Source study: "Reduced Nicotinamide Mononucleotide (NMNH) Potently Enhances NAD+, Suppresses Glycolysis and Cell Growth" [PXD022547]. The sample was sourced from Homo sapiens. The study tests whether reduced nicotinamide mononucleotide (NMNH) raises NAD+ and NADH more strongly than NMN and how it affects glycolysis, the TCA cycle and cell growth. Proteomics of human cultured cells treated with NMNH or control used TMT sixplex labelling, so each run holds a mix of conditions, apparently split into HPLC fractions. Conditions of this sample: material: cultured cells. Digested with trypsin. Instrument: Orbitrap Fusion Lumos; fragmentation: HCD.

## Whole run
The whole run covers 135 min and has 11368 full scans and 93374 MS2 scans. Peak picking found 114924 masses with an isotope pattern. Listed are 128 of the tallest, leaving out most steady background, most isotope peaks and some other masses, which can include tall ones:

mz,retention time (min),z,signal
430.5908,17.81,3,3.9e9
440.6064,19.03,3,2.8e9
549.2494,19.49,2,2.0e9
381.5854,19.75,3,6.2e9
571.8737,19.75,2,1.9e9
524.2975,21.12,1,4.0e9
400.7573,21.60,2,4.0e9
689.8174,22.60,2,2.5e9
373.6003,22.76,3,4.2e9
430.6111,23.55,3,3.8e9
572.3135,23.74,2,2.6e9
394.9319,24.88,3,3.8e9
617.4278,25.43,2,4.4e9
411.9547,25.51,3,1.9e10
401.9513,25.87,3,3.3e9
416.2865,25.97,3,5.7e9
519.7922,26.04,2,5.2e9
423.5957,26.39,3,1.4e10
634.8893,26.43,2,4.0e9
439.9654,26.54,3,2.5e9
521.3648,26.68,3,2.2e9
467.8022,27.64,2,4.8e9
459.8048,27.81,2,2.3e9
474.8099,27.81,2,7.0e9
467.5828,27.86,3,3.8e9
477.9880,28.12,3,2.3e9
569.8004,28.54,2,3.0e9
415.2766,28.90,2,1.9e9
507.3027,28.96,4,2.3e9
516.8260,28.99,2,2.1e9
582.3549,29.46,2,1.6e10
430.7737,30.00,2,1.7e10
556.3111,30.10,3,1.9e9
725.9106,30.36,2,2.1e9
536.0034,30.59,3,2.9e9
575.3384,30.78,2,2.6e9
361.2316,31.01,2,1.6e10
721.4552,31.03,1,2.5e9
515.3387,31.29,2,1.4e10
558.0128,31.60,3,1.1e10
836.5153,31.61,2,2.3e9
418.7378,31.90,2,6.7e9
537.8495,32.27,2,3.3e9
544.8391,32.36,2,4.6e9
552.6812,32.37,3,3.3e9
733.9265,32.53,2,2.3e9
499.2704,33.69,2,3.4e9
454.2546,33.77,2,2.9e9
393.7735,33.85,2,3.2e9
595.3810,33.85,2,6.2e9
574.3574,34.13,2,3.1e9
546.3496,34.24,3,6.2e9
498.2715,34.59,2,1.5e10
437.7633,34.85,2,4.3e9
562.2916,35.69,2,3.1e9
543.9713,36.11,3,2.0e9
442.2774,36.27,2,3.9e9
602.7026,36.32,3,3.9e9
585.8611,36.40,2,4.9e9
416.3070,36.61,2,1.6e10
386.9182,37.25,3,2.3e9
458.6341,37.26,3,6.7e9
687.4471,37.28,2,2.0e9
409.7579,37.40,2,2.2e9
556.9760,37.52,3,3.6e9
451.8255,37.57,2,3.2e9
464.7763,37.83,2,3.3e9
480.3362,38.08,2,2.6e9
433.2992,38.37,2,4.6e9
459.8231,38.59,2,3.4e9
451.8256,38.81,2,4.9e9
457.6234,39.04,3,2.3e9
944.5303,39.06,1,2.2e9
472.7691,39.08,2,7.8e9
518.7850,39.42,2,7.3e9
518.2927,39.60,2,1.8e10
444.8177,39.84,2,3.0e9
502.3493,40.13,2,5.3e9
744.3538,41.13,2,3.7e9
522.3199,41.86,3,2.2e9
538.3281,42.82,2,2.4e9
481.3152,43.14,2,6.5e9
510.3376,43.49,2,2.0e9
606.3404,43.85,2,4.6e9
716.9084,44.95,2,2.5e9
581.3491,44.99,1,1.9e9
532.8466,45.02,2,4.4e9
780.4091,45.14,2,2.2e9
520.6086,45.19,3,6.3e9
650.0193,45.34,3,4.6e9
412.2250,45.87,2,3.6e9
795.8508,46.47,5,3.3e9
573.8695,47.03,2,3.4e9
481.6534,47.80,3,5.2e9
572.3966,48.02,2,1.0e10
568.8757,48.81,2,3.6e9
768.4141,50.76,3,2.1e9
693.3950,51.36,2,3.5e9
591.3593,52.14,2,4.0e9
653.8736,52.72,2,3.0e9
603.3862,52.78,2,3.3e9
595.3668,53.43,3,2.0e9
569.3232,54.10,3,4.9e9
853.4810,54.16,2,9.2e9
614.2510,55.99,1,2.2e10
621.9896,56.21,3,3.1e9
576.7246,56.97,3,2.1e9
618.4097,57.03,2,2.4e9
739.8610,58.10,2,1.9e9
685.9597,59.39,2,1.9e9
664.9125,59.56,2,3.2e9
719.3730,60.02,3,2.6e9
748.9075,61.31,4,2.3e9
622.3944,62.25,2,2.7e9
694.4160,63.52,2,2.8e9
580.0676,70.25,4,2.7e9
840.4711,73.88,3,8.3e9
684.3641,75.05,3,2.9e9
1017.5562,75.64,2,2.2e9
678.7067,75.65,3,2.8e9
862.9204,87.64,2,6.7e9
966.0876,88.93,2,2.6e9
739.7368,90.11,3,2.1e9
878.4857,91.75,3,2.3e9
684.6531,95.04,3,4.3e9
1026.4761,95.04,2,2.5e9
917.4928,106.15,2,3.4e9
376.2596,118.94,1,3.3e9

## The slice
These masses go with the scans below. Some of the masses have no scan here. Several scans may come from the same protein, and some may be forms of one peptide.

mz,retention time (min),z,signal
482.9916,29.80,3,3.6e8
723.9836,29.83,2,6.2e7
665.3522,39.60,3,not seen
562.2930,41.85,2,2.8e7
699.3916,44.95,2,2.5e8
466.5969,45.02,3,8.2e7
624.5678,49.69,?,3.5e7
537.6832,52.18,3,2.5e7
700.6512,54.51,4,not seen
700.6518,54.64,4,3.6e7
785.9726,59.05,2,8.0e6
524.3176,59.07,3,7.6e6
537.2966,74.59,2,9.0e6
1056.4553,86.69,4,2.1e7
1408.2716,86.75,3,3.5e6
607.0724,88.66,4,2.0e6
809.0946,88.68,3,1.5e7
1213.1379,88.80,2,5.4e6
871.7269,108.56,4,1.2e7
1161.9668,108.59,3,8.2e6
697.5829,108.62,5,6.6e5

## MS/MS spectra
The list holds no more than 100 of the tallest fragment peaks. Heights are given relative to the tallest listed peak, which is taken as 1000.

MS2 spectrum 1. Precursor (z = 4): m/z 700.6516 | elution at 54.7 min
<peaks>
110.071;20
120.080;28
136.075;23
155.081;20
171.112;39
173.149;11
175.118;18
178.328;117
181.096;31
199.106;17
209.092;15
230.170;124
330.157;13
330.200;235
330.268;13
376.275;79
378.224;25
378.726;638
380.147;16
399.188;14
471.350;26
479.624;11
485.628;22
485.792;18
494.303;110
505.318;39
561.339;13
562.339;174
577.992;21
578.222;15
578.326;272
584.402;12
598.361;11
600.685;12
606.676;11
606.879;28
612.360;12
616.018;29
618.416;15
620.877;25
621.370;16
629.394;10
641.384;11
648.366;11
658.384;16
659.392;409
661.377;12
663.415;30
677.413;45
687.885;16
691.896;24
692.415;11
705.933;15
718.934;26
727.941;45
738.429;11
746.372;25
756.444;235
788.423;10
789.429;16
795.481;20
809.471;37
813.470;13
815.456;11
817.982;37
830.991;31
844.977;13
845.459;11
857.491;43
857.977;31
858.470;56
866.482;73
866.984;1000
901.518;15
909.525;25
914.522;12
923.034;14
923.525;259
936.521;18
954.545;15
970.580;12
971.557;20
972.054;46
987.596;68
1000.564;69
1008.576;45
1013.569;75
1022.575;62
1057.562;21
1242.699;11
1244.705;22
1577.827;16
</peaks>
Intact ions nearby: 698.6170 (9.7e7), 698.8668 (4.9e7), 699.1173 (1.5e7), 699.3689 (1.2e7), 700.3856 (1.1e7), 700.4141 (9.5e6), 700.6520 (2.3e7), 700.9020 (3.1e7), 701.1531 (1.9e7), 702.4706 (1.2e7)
Assigned peaks:
- y_1, 376.28
- y_2, 505.32
- y_3, 562.34
- y_4, 659.39
- y_4²⁺, 330.20
- y_5, 756.44
- y_5²⁺, 378.73
- y_6, 857.49
- y_7, 954.55
- y_14²⁺, 858.47
- b_4, 987.60
- b_4²⁺, 494.30
- b_7²⁺, 620.88
- b_8²⁺, 677.41
- b_9²⁺, 727.94
- b_9³⁺, 485.63
- b_10²⁺, 809.47
- b_11²⁺, 866.98
- b_11³⁺, 578.33
- b_12²⁺, 923.53
- b_12³⁺, 616.02
- b_13²⁺, 972.05
- b_13³⁺, 648.37
- b_14²⁺, 1022.58
- y_4-H2O, 641.38
- y_5-H2O, 738.43
- b_4-NH3, 970.58
- b_4-NH3²⁺, 485.79
- b_7-NH3²⁺, 612.36
- b_9-H2O²⁺, 718.93
- b_11-H2O²⁺, 857.98
- b_12-H2O²⁺, 914.52
- b_14-H2O²⁺, 1013.57
- int(PG), 155.08
- int(PT-CO), 171.11
- int(PT-H2O), 181.10
- int(PT), 199.11
- int(TYD), 380.15
- int(K(tmt)RD), 629.39
- imm Y, 136.08
- tag ion, 230.17
Candidate: (tmt)-EK(tmt)RDPGVITYDLPTPPGEK(tmt)
ID confidence: 99%
Source protein: Valine--tRNA ligase (VARS1, P26640)

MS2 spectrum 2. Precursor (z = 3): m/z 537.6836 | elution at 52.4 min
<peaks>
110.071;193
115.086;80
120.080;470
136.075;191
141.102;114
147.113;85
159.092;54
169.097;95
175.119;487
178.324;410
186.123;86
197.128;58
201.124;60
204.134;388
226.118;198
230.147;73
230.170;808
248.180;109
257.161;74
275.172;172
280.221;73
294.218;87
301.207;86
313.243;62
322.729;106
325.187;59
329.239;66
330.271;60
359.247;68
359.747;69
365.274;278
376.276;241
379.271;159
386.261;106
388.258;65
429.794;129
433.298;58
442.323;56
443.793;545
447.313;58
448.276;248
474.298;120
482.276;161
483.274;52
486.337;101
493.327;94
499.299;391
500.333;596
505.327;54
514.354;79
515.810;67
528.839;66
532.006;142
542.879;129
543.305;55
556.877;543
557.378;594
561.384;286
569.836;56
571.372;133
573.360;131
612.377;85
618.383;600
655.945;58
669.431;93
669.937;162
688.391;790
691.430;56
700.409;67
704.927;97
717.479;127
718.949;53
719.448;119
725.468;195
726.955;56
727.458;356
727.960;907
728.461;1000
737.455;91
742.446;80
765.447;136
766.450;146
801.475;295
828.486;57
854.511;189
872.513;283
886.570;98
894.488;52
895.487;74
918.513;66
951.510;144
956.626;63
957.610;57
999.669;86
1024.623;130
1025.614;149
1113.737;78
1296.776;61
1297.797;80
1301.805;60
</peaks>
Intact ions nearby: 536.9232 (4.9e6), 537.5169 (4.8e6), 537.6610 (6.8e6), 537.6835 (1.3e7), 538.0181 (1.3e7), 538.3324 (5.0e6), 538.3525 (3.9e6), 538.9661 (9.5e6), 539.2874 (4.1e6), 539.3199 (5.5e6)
Assigned peaks:
- y_1, 175.12
- y_4, 499.30
- y_6, 725.47
- y_7, 854.51
- y_9, 1024.62
- b_1²⁺, 294.22
- b_2²⁺, 322.73
- b_3²⁺, 379.27
- b_4, 886.57
- b_4²⁺, 443.79
- b_5, 999.67
- b_5²⁺, 500.33
- b_6²⁺, 556.88
- b_8²⁺, 669.43
- y_2-NH3, 257.16
- y_4-NH3, 482.28
- prec-NH3³⁺, 532.01
- int(PQV), 325.19
- tag ion, 230.17
- b_6²⁺ M+1, 557.38
Candidate: (tmt)-K(tmt)GIELIPQVR
ID confidence: 99%
Source protein: 1-phosphatidylinositol 4,5-bisphosphate phosphodiesterase beta-4 (PLCB4, Q15147)

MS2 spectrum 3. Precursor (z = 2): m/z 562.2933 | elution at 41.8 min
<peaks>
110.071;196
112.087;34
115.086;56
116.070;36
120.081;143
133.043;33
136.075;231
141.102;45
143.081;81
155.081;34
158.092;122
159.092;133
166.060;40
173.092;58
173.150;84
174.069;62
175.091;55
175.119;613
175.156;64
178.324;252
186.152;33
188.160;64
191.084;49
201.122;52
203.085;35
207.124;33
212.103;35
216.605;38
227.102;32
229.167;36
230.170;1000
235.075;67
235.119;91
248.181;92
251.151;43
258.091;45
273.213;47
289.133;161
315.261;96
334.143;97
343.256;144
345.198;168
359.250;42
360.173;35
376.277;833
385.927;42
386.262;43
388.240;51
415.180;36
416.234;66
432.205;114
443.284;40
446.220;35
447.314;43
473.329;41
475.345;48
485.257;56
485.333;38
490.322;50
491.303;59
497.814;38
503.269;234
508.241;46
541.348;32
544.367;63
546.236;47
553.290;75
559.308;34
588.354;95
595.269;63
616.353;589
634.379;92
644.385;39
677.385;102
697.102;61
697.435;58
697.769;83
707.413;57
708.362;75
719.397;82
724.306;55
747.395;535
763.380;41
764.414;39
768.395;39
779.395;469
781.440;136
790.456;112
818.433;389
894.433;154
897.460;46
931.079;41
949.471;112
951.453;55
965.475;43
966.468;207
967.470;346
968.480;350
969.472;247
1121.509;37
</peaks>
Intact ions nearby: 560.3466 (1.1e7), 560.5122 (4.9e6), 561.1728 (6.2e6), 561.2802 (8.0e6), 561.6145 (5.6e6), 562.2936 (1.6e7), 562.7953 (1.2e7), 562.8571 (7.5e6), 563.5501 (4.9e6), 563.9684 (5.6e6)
Assigned peaks:
- y_1, 175.12
- y_4, 508.24
- y_6, 708.36
- y_7, 779.40
- b_1, 345.20
- b_2, 416.23
- b_3, 503.27
- b_4, 616.35
- b_5, 747.40
- b_6, 818.43
- b_7, 949.47
- y_1-NH3, 158.09
- y_2-NH3, 289.13
- y_3-NH3, 360.17
- b_3-H2O, 485.26
- a_2, 388.24
- a_4, 588.35
- a_5, 719.40
- prec-H2O²⁺, 553.29
- imm R-NH3, 112.09
- tag ion, 230.17
Candidate: (tmt)-DASLMAMR
ID confidence: 99%
Source protein: Katanin p60 ATPase-containing subunit A-like 1 (KATNAL1, Q9BW62) (or a close relative)

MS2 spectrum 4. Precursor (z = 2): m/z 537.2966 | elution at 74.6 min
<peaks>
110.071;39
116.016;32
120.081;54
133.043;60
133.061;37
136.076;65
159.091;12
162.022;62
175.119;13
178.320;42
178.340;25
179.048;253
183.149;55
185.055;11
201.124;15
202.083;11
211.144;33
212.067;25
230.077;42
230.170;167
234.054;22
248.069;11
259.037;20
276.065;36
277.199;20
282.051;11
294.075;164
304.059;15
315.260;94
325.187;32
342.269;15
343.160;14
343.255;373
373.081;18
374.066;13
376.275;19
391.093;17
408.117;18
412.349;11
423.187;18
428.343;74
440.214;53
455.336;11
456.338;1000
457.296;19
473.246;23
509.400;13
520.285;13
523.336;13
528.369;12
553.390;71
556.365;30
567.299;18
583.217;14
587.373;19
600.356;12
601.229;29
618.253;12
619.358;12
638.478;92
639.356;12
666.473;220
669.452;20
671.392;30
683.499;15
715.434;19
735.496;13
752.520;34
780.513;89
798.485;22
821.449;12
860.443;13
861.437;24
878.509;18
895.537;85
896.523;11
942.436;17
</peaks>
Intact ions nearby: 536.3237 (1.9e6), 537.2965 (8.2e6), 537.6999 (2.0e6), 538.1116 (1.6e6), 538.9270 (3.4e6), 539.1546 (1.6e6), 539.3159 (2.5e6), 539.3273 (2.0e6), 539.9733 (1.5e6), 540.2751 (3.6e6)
Assigned peaks:
- y_1, 179.05
- y_2, 294.08
- y_3, 408.12
- y_5, 618.25
- b_1, 343.26
- b_2, 456.34
- b_3, 553.39
- b_4, 666.47
- b_5, 780.51
- b_6, 895.54
- y_2-H2O, 276.07
- y_3-NH3, 391.09
- y_5-NH3, 601.23
- b_6-NH3, 878.51
- a_1, 315.26
- a_2, 428.34
- a_4, 638.48
- a_5, 752.52
- int(LP-CO), 183.15
- int(ND-CO), 202.08
- int(LP), 211.14
- int(ND), 230.08
- int(PLN), 325.19
- int(LND), 343.16
- int(PLND), 440.21
- imm C(cam), 133.04
- tag ion, 230.17
Candidate: (tmt)-LLPLNDC(cam)
ID confidence: 98%
Source protein: Cofilin-2 (CFL2, Q9Y281)

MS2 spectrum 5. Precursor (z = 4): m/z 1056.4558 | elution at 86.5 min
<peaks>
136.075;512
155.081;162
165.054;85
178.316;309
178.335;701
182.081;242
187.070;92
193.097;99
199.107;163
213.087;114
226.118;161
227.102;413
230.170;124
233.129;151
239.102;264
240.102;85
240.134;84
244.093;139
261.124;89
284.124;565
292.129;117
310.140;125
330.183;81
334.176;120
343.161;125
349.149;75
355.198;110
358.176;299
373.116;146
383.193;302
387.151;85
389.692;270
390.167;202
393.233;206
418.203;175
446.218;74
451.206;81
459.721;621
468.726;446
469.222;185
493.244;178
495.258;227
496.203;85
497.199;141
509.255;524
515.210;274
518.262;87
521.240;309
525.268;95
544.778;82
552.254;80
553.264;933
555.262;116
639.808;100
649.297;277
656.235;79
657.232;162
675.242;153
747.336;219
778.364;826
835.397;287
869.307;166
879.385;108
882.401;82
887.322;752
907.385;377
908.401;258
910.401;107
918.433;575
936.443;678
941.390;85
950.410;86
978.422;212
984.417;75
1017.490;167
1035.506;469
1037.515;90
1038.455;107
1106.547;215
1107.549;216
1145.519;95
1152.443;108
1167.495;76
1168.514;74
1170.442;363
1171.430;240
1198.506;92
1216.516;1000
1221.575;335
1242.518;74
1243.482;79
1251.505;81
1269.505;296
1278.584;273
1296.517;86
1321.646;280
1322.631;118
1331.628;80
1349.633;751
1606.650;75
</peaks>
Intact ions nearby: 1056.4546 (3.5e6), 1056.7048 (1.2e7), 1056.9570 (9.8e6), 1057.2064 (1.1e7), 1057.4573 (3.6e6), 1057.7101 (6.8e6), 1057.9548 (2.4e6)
Assigned peaks:
- y_1, 182.08
- y_2, 239.10
- y_3, 310.14
- y_10, 1216.52
- b_1, 393.23
- b_2, 553.26
- b_5, 835.40
- b_6, 936.44
- b_7, 1035.51
- b_8, 1106.55
- b_9, 1221.58
- b_10, 1278.58
- b_11, 1349.63
- y_3-H2O, 292.13
- y_10-H2O, 1198.51
- b_6-H2O, 918.43
- b_11-H2O, 1331.63
- a_2, 525.27
- a_11, 1321.65
- int(GAP), 226.12
- int(ADG), 244.09
- int(PGE), 284.12
- int(VADG), 343.16
- int(YPP), 358.18
- int(DC(cam)P), 373.12
- int(PGEV), 383.19
- int(QEE), 387.15
- int(PEY), 390.17
- int(PDPGE), 496.20
- int(PSGTGD), 515.21
- int(YPPY), 521.24
- int(PPYYQ), 649.30
- int(PEYPPY), 747.34
- imm Y, 136.08
- tag ion, 230.17
- b_8 M+1, 1107.55
Candidate: (tmt)-YC(cam)PQGTVADGAPSGTGDC(cam)PDPGEVPEYPPYYQEEAGY
ID confidence: 90%
Source protein: Calponin-2 (CNN2, Q99439)

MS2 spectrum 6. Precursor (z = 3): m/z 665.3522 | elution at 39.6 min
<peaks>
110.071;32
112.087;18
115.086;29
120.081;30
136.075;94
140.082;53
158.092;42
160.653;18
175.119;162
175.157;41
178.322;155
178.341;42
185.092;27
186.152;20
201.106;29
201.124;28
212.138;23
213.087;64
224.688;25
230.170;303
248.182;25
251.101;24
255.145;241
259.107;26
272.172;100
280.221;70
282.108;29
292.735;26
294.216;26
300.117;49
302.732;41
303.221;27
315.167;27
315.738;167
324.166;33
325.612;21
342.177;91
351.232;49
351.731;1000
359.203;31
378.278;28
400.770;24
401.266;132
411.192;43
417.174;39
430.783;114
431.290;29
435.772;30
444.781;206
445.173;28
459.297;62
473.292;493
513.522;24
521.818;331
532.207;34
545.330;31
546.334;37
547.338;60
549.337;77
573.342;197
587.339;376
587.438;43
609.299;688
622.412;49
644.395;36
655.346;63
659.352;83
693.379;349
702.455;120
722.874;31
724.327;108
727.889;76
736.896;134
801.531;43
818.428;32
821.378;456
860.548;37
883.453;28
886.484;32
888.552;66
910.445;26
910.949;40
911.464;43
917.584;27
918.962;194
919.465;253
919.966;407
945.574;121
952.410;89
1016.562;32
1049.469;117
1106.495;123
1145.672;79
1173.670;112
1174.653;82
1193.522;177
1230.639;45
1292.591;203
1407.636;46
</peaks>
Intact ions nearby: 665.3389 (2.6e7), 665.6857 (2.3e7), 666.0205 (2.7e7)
Assigned peaks:
- y_1, 175.12
- y_2, 272.17
- y_3, 359.20
- y_5, 609.30
- y_6, 724.33
- y_7, 821.38
- y_7²⁺, 411.19
- y_8, 952.41
- y_9, 1049.47
- y_10, 1106.50
- y_11, 1193.52
- y_12, 1292.59
- y_13, 1407.64
- b_1²⁺, 294.22
- b_2, 702.46
- b_2²⁺, 351.73
- b_3, 801.53
- b_3²⁺, 401.27
- b_4, 888.55
- b_4²⁺, 444.78
- b_5, 945.57
- b_5²⁺, 473.29
- b_6²⁺, 521.82
- b_7, 1173.67
- b_7²⁺, 587.34
- b_9²⁺, 693.38
- b_10²⁺, 736.90
- b_11²⁺, 818.43
- y_1-NH3, 158.09
- y_2-NH3, 255.15
- y_3-NH3, 342.18
- b_4-H2O²⁺, 435.77
- b_10-H2O²⁺, 727.89
- a_5, 917.58
- a_7, 1145.67
- prec-H2O³⁺, 659.35
- int(SP), 185.09
- int(PD), 213.09
- int(SY), 251.10
- int(PDS-H2O), 282.11
- int(PDS), 300.12
- imm R-NH3, 112.09
- imm Y, 136.08
- tag ion, 230.17
Candidate: (tmt)-K(tmt)DVSGPMPDSYSPR
ID confidence: 99%
Source protein: Valine--tRNA ligase (VARS1, P26640)

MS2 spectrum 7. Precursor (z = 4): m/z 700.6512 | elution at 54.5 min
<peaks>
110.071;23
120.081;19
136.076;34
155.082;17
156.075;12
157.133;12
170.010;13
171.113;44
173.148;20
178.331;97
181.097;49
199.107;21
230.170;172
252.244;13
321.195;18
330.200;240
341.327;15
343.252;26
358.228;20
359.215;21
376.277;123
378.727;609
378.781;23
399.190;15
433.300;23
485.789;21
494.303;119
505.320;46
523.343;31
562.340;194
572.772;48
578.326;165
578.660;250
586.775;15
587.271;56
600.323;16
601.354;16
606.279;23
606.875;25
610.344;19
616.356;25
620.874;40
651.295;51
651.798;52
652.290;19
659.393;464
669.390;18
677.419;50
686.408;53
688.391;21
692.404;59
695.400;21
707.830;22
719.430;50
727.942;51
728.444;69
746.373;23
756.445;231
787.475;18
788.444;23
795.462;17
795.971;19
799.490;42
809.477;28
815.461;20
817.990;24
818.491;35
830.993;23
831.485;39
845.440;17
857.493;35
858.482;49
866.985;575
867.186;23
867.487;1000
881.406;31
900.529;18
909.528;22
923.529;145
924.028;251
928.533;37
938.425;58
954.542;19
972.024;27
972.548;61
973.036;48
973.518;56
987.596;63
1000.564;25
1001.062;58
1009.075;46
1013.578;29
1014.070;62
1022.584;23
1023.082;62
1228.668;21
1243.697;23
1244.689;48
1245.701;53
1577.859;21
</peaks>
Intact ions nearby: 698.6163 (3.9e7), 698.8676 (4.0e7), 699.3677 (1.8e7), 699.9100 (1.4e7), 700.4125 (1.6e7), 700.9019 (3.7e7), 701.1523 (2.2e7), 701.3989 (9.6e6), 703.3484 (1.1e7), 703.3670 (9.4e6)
Same precursor as scan 1 and at about the same time. The peaks in common include that scan's y_3, y_4, y_4²⁺, y_5, y_5²⁺, y_6, y_7 and y_14²⁺.
Assigned peaks:
- y_1, 376.28
- y_2, 505.32
- y_3, 562.34
- y_4, 659.39
- y_4²⁺, 330.20
- y_5, 756.45
- y_5²⁺, 378.73
- y_6, 857.49
- y_7, 954.54
- y_14²⁺, 858.48
- b_1, 359.22
- b_4, 987.60
- b_4²⁺, 494.30
- b_7²⁺, 620.87
- b_8²⁺, 677.42
- b_9²⁺, 727.94
- b_10²⁺, 809.48
- b_11²⁺, 866.99
- b_11³⁺, 578.33
- b_12²⁺, 923.53
- b_14²⁺, 1022.58
- y_4-H2O²⁺, 321.20
- b_4-NH3²⁺, 485.79
- b_9-NH3²⁺, 719.43
- b_14-H2O²⁺, 1013.58
- b_14-NH3²⁺, 1014.07
- int(PG), 155.08
- int(PT-CO), 171.11
- int(PT-H2O), 181.10
- int(PT), 199.11
- imm Y, 136.08
- tag ion, 230.17
- b_11³⁺ M+1, 578.66
- b_9²⁺ M+1, 728.44
- b_11²⁺ M+1, 867.49
- b_12²⁺ M+1, 924.03
Candidate: (tmt)-EK(tmt)RDPGVITYDLPTPPGEK(tmt)
ID confidence: 99%
Source protein: Valine--tRNA ligase (VARS1, P26640)

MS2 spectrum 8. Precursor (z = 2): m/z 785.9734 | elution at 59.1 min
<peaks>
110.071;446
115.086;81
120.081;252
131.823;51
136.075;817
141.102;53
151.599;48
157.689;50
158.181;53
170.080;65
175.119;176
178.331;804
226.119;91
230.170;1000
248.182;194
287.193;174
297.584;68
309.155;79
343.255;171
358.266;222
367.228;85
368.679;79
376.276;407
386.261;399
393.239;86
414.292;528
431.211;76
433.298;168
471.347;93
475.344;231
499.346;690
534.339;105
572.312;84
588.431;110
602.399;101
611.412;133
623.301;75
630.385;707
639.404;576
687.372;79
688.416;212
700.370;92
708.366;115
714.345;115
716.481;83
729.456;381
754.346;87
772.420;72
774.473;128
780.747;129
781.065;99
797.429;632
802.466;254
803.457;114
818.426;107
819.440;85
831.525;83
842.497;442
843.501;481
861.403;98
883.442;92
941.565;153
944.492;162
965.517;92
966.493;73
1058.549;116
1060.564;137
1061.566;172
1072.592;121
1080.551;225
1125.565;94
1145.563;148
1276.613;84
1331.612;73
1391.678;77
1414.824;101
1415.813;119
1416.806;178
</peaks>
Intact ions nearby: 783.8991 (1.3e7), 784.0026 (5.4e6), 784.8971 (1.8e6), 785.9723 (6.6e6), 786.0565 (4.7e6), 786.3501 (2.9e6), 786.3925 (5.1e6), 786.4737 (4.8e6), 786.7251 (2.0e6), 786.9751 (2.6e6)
Assigned peaks:
- y_1, 376.28
- y_2, 433.30
- y_3, 534.34
- y_5, 688.42
- y_6²⁺, 393.24
- y_7, 842.50
- y_8, 941.57
- y_9, 1072.59
- b_1, 287.19
- b_2, 386.26
- b_3, 499.35
- b_4, 630.39
- b_5, 729.46
- a_2, 358.27
- a_3, 471.35
- int(GPPG), 309.16
- tag ion, 230.17
Candidate: (tmt)-GVLMVGPPGTGK(tmt)
ID confidence: 99%
Source protein: Katanin p60 ATPase-containing subunit A-like 1 (KATNAL1, Q9BW62) (or a close relative)

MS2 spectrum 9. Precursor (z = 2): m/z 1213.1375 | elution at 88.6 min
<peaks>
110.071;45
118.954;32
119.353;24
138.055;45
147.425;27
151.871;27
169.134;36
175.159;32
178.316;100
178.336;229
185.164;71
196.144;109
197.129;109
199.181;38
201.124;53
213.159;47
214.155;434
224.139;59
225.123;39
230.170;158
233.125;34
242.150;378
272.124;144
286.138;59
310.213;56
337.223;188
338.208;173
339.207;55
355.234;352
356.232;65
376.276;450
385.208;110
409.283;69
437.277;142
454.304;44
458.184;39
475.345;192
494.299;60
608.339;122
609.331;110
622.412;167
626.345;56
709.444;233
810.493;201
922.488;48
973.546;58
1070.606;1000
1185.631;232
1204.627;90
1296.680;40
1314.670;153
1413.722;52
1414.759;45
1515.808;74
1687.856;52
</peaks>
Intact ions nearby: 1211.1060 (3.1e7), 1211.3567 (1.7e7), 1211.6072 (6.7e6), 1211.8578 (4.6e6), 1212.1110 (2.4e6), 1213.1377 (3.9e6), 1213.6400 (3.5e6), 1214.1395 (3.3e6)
Assigned peaks:
- y_1, 376.28
- y_2, 475.35
- y_3, 622.41
- y_4, 709.44
- y_5, 810.49
- y_6, 973.55
- y_7, 1070.61
- y_8, 1185.63
- y_9, 1314.67
- b_2, 242.15
- b_3, 355.23
- b_4, 454.30
- b_6, 626.35
- y_9-H2O, 1296.68
- b_2-H2O, 224.14
- b_2-NH3, 225.12
- b_3-H2O, 337.22
- b_3-NH3, 338.21
- b_4-NH3, 437.28
- b_5-NH3, 494.30
- b_6-H2O, 608.34
- b_6-NH3, 609.33
- a_2, 214.16
- prec-NH3²⁺, 1204.63
- int(LV-CO), 185.16
- int(TV), 201.12
- int(LV), 213.16
- int(VGD), 272.12
- int(GDI), 286.14
- int(LVGD), 385.21
- tag ion, 230.17
Candidate: QILVGDIGDTVEDPYTSFVK(tmt)
ID confidence: 99%
Source protein: Cofilin-2 (CFL2, Q9Y281)

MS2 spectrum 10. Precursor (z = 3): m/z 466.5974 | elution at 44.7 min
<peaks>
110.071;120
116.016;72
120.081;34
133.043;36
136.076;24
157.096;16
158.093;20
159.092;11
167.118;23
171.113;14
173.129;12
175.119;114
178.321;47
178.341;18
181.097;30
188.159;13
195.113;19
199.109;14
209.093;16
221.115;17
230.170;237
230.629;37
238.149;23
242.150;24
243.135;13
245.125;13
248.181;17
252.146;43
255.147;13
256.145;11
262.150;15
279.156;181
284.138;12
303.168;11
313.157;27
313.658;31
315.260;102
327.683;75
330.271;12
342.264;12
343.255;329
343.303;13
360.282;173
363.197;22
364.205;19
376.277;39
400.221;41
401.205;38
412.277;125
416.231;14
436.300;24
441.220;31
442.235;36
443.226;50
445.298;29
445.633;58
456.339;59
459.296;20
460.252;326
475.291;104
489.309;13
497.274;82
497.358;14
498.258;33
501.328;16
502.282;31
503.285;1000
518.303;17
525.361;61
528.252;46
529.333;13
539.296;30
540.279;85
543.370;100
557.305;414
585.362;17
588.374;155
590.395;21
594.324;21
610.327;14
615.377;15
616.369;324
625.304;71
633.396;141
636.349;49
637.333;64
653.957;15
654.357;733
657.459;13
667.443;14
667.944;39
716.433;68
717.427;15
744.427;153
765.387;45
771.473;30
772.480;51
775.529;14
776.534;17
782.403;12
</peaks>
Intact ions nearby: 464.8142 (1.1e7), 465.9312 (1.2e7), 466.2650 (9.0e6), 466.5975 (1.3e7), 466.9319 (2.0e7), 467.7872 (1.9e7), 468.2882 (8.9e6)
Assigned peaks:
- y_1, 175.12
- y_2, 262.15
- y_3, 363.20
- y_4, 460.25
- y_4²⁺, 230.63
- y_5, 557.31
- y_5²⁺, 279.16
- y_6, 654.36
- y_6²⁺, 327.68
- b_1, 343.26
- b_2, 503.29
- b_3, 616.37
- b_4, 744.43
- y_1-NH3, 158.09
- y_2-NH3, 245.13
- y_4-NH3, 443.23
- y_5-H2O, 539.30
- y_5-NH3, 540.28
- y_6-H2O, 636.35
- y_6-NH3, 637.33
- y_7-NH3, 765.39
- a_1, 315.26
- a_2, 475.29
- a_3, 588.37
- a_4, 716.43
- int(PP-CO), 167.12
- int(PT-CO), 171.11
- int(PT-H2O), 181.10
- int(PP), 195.11
- int(PT), 199.11
- int(LQ), 242.15
- imm C(cam), 133.04
- tag ion, 230.17
Candidate: (tmt)-IC(cam)LQPPPTSR
ID confidence: 99%
Source protein: Valine--tRNA ligase (VARS1, P26640)

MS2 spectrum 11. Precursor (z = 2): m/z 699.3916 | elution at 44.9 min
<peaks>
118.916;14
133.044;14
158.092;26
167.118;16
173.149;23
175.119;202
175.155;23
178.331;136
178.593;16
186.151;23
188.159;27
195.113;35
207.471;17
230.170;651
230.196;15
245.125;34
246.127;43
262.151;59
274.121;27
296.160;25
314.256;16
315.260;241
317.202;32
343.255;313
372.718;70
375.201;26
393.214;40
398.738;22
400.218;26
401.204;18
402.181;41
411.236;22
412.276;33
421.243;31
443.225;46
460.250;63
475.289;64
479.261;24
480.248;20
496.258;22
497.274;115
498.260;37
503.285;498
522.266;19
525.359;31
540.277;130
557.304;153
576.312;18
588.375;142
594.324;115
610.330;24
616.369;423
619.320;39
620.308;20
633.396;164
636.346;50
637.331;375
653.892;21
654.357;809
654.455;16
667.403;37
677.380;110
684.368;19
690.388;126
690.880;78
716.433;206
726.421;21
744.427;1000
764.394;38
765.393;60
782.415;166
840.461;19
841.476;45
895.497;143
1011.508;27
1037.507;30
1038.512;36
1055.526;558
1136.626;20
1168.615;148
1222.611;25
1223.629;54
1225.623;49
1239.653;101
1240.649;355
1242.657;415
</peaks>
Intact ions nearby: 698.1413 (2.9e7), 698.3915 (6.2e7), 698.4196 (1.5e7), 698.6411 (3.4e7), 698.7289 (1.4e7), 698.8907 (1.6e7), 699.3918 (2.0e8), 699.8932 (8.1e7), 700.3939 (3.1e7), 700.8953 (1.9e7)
Same neutral mass as scan 10, at another charge and at about the same time. Shared peaks include scan 10's b_2, b_3, b_4, y_1, y_2, y_4, y_5 and y_6.
Assigned peaks:
- y_1, 175.12
- y_2, 262.15
- y_4, 460.25
- y_5, 557.30
- y_6, 654.36
- y_7, 782.42
- y_8, 895.50
- y_9, 1055.53
- b_1, 343.26
- b_2, 503.29
- b_3, 616.37
- b_4, 744.43
- b_5, 841.48
- b_8, 1136.63
- y_1-NH3, 158.09
- y_2-NH3, 245.13
- y_4-NH3, 443.23
- y_5-NH3, 540.28
- y_6-H2O, 636.35
- y_6-NH3, 637.33
- y_7-NH3, 765.39
- y_9-NH3, 1038.51
- b_4-H2O, 726.42
- a_1, 315.26
- a_2, 475.29
- a_3, 588.38
- a_4, 716.43
- prec-H2O²⁺, 690.39
- prec-NH3²⁺, 690.88
- int(PP-CO), 167.12
- int(PP), 195.11
- int(C(cam)L-CO), 246.13
- int(C(cam)L), 274.12
- int(PPT), 296.16
- int(PPPT), 393.21
- int(C(cam)LQ), 402.18
- int(PPPTS), 480.25
- imm C(cam), 133.04
- tag ion, 230.17
Candidate: (tmt)-IC(cam)LQPPPTSR
ID confidence: 99%
Source protein: Valine--tRNA ligase (VARS1, P26640)

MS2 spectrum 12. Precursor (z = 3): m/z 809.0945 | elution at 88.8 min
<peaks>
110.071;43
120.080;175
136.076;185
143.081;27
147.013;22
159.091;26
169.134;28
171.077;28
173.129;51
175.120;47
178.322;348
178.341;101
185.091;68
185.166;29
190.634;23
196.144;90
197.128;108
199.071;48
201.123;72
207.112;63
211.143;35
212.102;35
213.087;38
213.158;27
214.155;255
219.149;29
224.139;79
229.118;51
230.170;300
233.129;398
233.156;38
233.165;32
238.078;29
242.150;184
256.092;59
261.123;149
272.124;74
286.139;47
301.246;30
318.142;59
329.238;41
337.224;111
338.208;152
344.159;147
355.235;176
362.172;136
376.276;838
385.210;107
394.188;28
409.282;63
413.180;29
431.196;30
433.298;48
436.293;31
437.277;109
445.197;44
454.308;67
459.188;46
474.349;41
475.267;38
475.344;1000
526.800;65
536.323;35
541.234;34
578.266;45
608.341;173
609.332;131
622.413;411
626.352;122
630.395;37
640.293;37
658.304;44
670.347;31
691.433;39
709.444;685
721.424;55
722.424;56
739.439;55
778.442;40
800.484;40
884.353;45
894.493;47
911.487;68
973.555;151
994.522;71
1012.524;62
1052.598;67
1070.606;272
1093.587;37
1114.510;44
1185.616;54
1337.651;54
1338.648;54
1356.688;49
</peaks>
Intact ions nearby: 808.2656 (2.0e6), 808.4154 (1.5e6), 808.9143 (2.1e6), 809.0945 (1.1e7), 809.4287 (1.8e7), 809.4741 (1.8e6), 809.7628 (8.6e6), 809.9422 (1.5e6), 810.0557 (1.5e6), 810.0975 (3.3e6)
The same neutral mass as scan 9, in a different charge state and at about the same time. Recurring here: scan 9's b_4, b_6, y_1, y_2, y_3, y_4, y_6 and y_7.
Assigned peaks:
- y_1, 376.28
- y_2, 475.34
- y_3, 622.41
- y_4, 709.44
- y_6, 973.56
- y_7, 1070.61
- b_2, 242.15
- b_3, 355.24
- b_4, 454.31
- b_6, 626.35
- b_7, 739.44
- b_9, 911.49
- b_10, 1012.52
- y_4-H2O, 691.43
- y_7-H2O, 1052.60
- y_7-H2O²⁺, 526.80
- b_2-H2O, 224.14
- b_3-H2O, 337.22
- b_3-NH3, 338.21
- b_4-H2O, 436.29
- b_4-NH3, 437.28
- b_6-H2O, 608.34
- b_7-H2O, 721.42
- b_8-H2O, 778.44
- b_10-H2O, 994.52
- b_11-H2O, 1093.59
- b_13-H2O, 1337.65
- b_13-NH3, 1338.65
- a_2, 214.16
- int(TV-CO), 173.13
- int(DP-CO), 185.09
- int(LV-CO), 185.17
- int(TV), 201.12
- int(DP), 213.09
- int(LV), 213.16
- int(DI), 229.12
- int(PY-CO), 233.13
- int(PY), 261.12
- int(VGD), 272.12
- int(GDI), 286.14
- int(PYT-H2O), 344.16
- int(PYT), 362.17
- int(LVGD), 385.21
- imm F, 120.08
- imm Y, 136.08
- tag ion, 230.17
Candidate: QILVGDIGDTVEDPYTSFVK(tmt)
ID confidence: 99%
Source protein: Cofilin-2 (CFL2, Q9Y281)

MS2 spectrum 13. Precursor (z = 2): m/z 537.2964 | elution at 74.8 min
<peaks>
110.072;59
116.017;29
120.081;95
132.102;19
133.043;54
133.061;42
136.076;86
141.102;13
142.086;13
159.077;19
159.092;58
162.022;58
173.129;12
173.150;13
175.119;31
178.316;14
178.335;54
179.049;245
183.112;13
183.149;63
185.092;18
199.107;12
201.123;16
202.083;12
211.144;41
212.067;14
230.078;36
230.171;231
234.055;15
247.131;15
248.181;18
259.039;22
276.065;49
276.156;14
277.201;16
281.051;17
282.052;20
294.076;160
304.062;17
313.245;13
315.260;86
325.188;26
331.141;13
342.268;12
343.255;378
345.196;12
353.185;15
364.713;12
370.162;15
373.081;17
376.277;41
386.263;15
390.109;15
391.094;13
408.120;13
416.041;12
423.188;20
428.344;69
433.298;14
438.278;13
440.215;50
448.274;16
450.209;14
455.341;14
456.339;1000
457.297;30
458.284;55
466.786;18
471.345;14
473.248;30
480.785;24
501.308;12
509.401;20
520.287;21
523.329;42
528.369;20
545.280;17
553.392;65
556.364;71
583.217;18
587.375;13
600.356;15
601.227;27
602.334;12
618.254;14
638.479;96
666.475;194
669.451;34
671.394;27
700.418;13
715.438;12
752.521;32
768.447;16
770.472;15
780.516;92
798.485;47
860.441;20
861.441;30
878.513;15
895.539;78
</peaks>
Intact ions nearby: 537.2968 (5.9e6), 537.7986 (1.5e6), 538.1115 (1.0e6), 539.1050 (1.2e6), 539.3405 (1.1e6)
The same precursor as scan 4 and at about the same time. The peaks in common include that scan's b_3, b_4, b_5, b_6, y_1, y_2, y_3 and y_5.
Assigned peaks:
- y_1, 179.05
- y_2, 294.08
- y_3, 408.12
- y_5, 618.25
- b_1, 343.26
- b_2, 456.34
- b_3, 553.39
- b_4, 666.48
- b_5, 780.52
- b_6, 895.54
- y_2-H2O, 276.07
- y_3-H2O, 390.11
- y_3-NH3, 391.09
- y_5-NH3, 601.23
- b_6-NH3, 878.51
- a_1, 315.26
- a_2, 428.34
- a_4, 638.48
- a_5, 752.52
- int(LP-CO), 183.15
- int(ND-CO), 202.08
- int(LP), 211.14
- int(ND), 230.08
- int(PLN), 325.19
- int(PLND), 440.22
- imm C(cam), 133.04
- tag ion, 230.17
Candidate: (tmt)-LLPLNDC(cam)
ID confidence: 98%
Source protein: Cofilin-2 (CFL2, Q9Y281)

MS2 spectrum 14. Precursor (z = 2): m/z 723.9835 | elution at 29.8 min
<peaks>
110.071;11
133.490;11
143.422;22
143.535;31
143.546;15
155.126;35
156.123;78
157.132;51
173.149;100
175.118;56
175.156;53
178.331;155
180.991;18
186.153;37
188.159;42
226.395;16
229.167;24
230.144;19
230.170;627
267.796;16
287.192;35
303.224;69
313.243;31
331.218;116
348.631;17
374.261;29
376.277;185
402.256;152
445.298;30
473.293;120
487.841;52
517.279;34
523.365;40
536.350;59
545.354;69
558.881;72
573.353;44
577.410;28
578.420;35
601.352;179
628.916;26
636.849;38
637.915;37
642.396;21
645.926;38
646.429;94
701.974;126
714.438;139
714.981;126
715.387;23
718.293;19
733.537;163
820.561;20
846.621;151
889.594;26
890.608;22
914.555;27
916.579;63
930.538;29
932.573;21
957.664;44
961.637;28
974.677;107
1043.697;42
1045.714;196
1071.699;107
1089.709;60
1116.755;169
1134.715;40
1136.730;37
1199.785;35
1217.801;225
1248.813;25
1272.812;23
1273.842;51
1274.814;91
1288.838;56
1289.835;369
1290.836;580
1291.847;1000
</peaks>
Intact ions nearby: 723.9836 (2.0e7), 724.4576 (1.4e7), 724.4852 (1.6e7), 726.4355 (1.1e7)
Assigned peaks:
- y_1, 376.28
- y_2, 733.54
- y_3, 846.62
- y_4, 974.68
- y_4²⁺, 487.84
- y_5, 1045.71
- y_5²⁺, 523.37
- y_6, 1116.76
- y_6²⁺, 558.88
- b_1, 331.22
- b_2, 402.26
- b_3, 473.29
- b_4, 601.35
- b_5, 714.44
- b_6, 1071.70
- b_6²⁺, 536.35
- a_1, 303.22
- a_2, 374.26
- a_3, 445.30
- a_4, 573.35
- a_6, 1043.70
- prec-H2O²⁺, 714.98
- tag ion, 230.17
Candidate: (tmt)-TAAQLK(tmt)K(tmt)
ID confidence: 99%
Source protein: Valine--tRNA ligase (VARS1, P26640)

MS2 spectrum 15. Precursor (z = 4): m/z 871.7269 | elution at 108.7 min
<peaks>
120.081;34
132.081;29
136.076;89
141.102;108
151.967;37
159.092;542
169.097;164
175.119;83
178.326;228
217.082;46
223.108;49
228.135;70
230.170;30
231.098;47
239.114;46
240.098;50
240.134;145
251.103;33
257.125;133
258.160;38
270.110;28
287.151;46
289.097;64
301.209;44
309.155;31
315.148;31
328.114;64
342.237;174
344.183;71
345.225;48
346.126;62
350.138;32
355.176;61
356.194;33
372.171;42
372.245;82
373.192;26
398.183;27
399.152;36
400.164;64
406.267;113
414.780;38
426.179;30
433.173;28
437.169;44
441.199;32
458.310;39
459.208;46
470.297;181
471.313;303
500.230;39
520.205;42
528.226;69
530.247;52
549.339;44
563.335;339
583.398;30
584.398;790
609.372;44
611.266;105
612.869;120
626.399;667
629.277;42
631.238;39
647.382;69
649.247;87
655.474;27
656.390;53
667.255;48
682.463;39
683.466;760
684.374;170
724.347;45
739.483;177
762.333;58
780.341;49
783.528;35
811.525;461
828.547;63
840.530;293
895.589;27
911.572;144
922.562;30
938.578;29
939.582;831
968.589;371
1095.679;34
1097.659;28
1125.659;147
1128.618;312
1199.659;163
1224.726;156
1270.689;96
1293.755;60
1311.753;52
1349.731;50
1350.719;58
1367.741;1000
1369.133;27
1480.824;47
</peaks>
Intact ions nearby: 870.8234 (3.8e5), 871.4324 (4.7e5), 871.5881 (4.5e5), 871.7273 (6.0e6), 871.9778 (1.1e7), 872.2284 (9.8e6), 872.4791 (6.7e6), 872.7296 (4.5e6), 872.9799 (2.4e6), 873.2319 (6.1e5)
Assigned peaks:
- y_1, 175.12
- y_3, 345.23
- y_4, 458.31
- y_6, 626.40
- y_7, 739.48
- y_8, 840.53
- y_9, 911.57
- y_10, 968.59
- y_11, 1128.62
- y_12, 1199.66
- y_13, 1270.69
- y_14, 1367.74
- y_14²⁺, 684.37
- y_15, 1480.82
- b_1, 301.21
- b_2, 372.25
- b_3, 471.31
- b_4, 584.40
- b_5, 683.47
- b_6, 811.53
- b_7, 939.58
- b_8, 1125.66
- b_9, 1224.73
- b_10, 1311.75
- y_6-NH3, 609.37
- y_14-H2O, 1349.73
- y_14-NH3, 1350.72
- b_7-NH3, 922.56
- b_10-H2O, 1293.76
- a_5, 655.47
- a_6, 783.53
- int(PA-CO), 141.10
- int(PA), 169.10
- int(DT), 217.08
- int(SY-CO), 223.11
- int(VQ), 228.14
- int(TE), 231.10
- int(PAA), 240.13
- int(SY), 251.10
- int(QQ), 257.13
- int(QW-CO), 287.15
- int(AC(cam)G), 289.10
- int(QW), 315.15
- int(DTE-H2O), 328.11
- int(TEL), 344.18
- int(DTE), 346.13
- int(VQQ), 356.19
- int(PAAC(cam)), 400.16
- int(SYAD), 437.17
- int(DTEL), 459.21
- int(PAAC(cam)GA), 528.23
- imm Y, 136.08
- imm W, 159.09
- tag ion, 230.17
Candidate: (tmt)-AAVLVQQWVSYADTELIPAAC(cam)GATLPALGLR
ID confidence: 99%
Source protein: Valine--tRNA ligase (VARS1, P26640)

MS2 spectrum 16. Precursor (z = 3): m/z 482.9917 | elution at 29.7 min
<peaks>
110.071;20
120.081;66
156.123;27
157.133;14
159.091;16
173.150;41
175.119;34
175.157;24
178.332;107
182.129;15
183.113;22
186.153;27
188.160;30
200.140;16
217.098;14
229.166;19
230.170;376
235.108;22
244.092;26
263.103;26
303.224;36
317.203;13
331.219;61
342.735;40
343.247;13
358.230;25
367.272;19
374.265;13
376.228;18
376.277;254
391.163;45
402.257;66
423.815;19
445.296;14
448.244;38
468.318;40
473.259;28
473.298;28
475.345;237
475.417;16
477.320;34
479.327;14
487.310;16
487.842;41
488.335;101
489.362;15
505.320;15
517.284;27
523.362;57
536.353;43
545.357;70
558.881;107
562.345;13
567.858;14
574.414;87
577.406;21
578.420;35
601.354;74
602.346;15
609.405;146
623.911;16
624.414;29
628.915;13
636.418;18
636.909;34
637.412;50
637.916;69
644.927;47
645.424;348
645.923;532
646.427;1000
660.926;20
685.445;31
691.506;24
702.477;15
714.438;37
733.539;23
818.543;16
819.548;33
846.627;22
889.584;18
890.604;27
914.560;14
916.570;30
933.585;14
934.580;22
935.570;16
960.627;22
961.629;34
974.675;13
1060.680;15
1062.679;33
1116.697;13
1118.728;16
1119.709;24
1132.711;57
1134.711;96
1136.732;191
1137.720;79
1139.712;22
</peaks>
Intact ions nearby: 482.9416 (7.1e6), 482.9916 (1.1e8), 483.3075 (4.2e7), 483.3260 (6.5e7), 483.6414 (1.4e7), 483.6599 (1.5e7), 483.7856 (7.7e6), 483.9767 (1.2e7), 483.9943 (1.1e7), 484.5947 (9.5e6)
Same neutral mass as scan 14, at another charge and at about the same time. The peaks in common include that scan's b_6²⁺, y_1, y_2, y_3, y_4, y_4²⁺, y_5²⁺ and y_6²⁺.
Assigned peaks:
- y_1, 376.28
- y_2, 733.54
- y_2²⁺, 367.27
- y_3, 846.63
- y_3²⁺, 423.82
- y_4, 974.68
- y_4²⁺, 487.84
- y_5²⁺, 523.36
- y_6²⁺, 558.88
- b_1, 331.22
- b_2, 402.26
- b_3, 473.30
- b_4, 601.35
- b_5, 714.44
- b_6²⁺, 536.35
- y_4-NH3²⁺, 479.33
- a_1, 303.22
- a_2, 374.27
- a_3, 445.30
- prec-NH3³⁺, 477.32
- tag ion, 230.17
Candidate: (tmt)-TAAQLK(tmt)K(tmt)
ID confidence: 99%
Source protein: Valine--tRNA ligase (VARS1, P26640)

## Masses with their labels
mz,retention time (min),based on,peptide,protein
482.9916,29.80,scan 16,(tmt)-TAAQLK(tmt)K(tmt),VARS1
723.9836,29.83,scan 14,(tmt)-TAAQLK(tmt)K(tmt),VARS1
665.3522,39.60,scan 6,(tmt)-K(tmt)DVSGPMPDSYSPR,VARS1
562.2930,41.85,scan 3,(tmt)-DASLMAMR,KATNAL1 (or a close relative)
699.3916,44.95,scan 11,(tmt)-IC(cam)LQPPPTSR,VARS1
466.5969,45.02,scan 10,(tmt)-IC(cam)LQPPPTSR,VARS1
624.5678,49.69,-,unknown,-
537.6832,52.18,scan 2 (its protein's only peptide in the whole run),(tmt)-K(tmt)GIELIPQVR,PLCB4 (rests on one peptide)
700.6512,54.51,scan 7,(tmt)-EK(tmt)RDPGVITYDLPTPPGEK(tmt),VARS1
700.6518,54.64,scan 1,(tmt)-EK(tmt)RDPGVITYDLPTPPGEK(tmt),VARS1
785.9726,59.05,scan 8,(tmt)-GVLMVGPPGTGK(tmt),KATNAL1 (or a close relative)
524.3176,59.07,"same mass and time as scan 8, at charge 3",(tmt)-GVLMVGPPGTGK(tmt),KATNAL1 (or a close relative)
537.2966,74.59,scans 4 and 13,(tmt)-LLPLNDC(cam),CFL2
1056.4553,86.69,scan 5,(tmt)-YC(cam)PQGTVADGAPSGTGDC(cam)PDPGEVPEYPPYYQEEAGY,CNN2
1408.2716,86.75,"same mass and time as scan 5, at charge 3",(tmt)-YC(cam)PQGTVADGAPSGTGDC(cam)PDPGEVPEYPPYYQEEAGY,CNN2
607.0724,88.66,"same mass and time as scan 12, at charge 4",QILVGDIGDTVEDPYTSFVK(tmt),CFL2
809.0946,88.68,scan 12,QILVGDIGDTVEDPYTSFVK(tmt),CFL2
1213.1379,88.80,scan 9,QILVGDIGDTVEDPYTSFVK(tmt),CFL2
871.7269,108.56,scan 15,(tmt)-AAVLVQQWVSYADTELIPAAC(cam)GATLPALGLR,VARS1
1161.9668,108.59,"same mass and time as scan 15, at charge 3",(tmt)-AAVLVQQWVSYADTELIPAAC(cam)GATLPALGLR,VARS1
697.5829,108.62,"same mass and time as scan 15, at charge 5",(tmt)-AAVLVQQWVSYADTELIPAAC(cam)GATLPALGLR,VARS1

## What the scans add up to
- Scans 1, 6, 7, 10, 11, 14, 15 and 16: 5 peptides of Valine--tRNA ligase (VARS1, P26640). These scans cover residues 40-49, 92-122, 230-236 and 271-303 of its 1264 residues.
- Scans 3 and 8: 2 peptides of Katanin p60 ATPase-containing subunit A-like 1 (KATNAL1, Q9BW62). These scans cover residues 243-254 and 426-433 of its 490 residues. Each could also come from a close relative.
- Scans 4, 9, 12 and 13: 2 peptides of Cofilin-2 (CFL2, Q9Y281). These scans cover residues 54-80 of its 166 residues.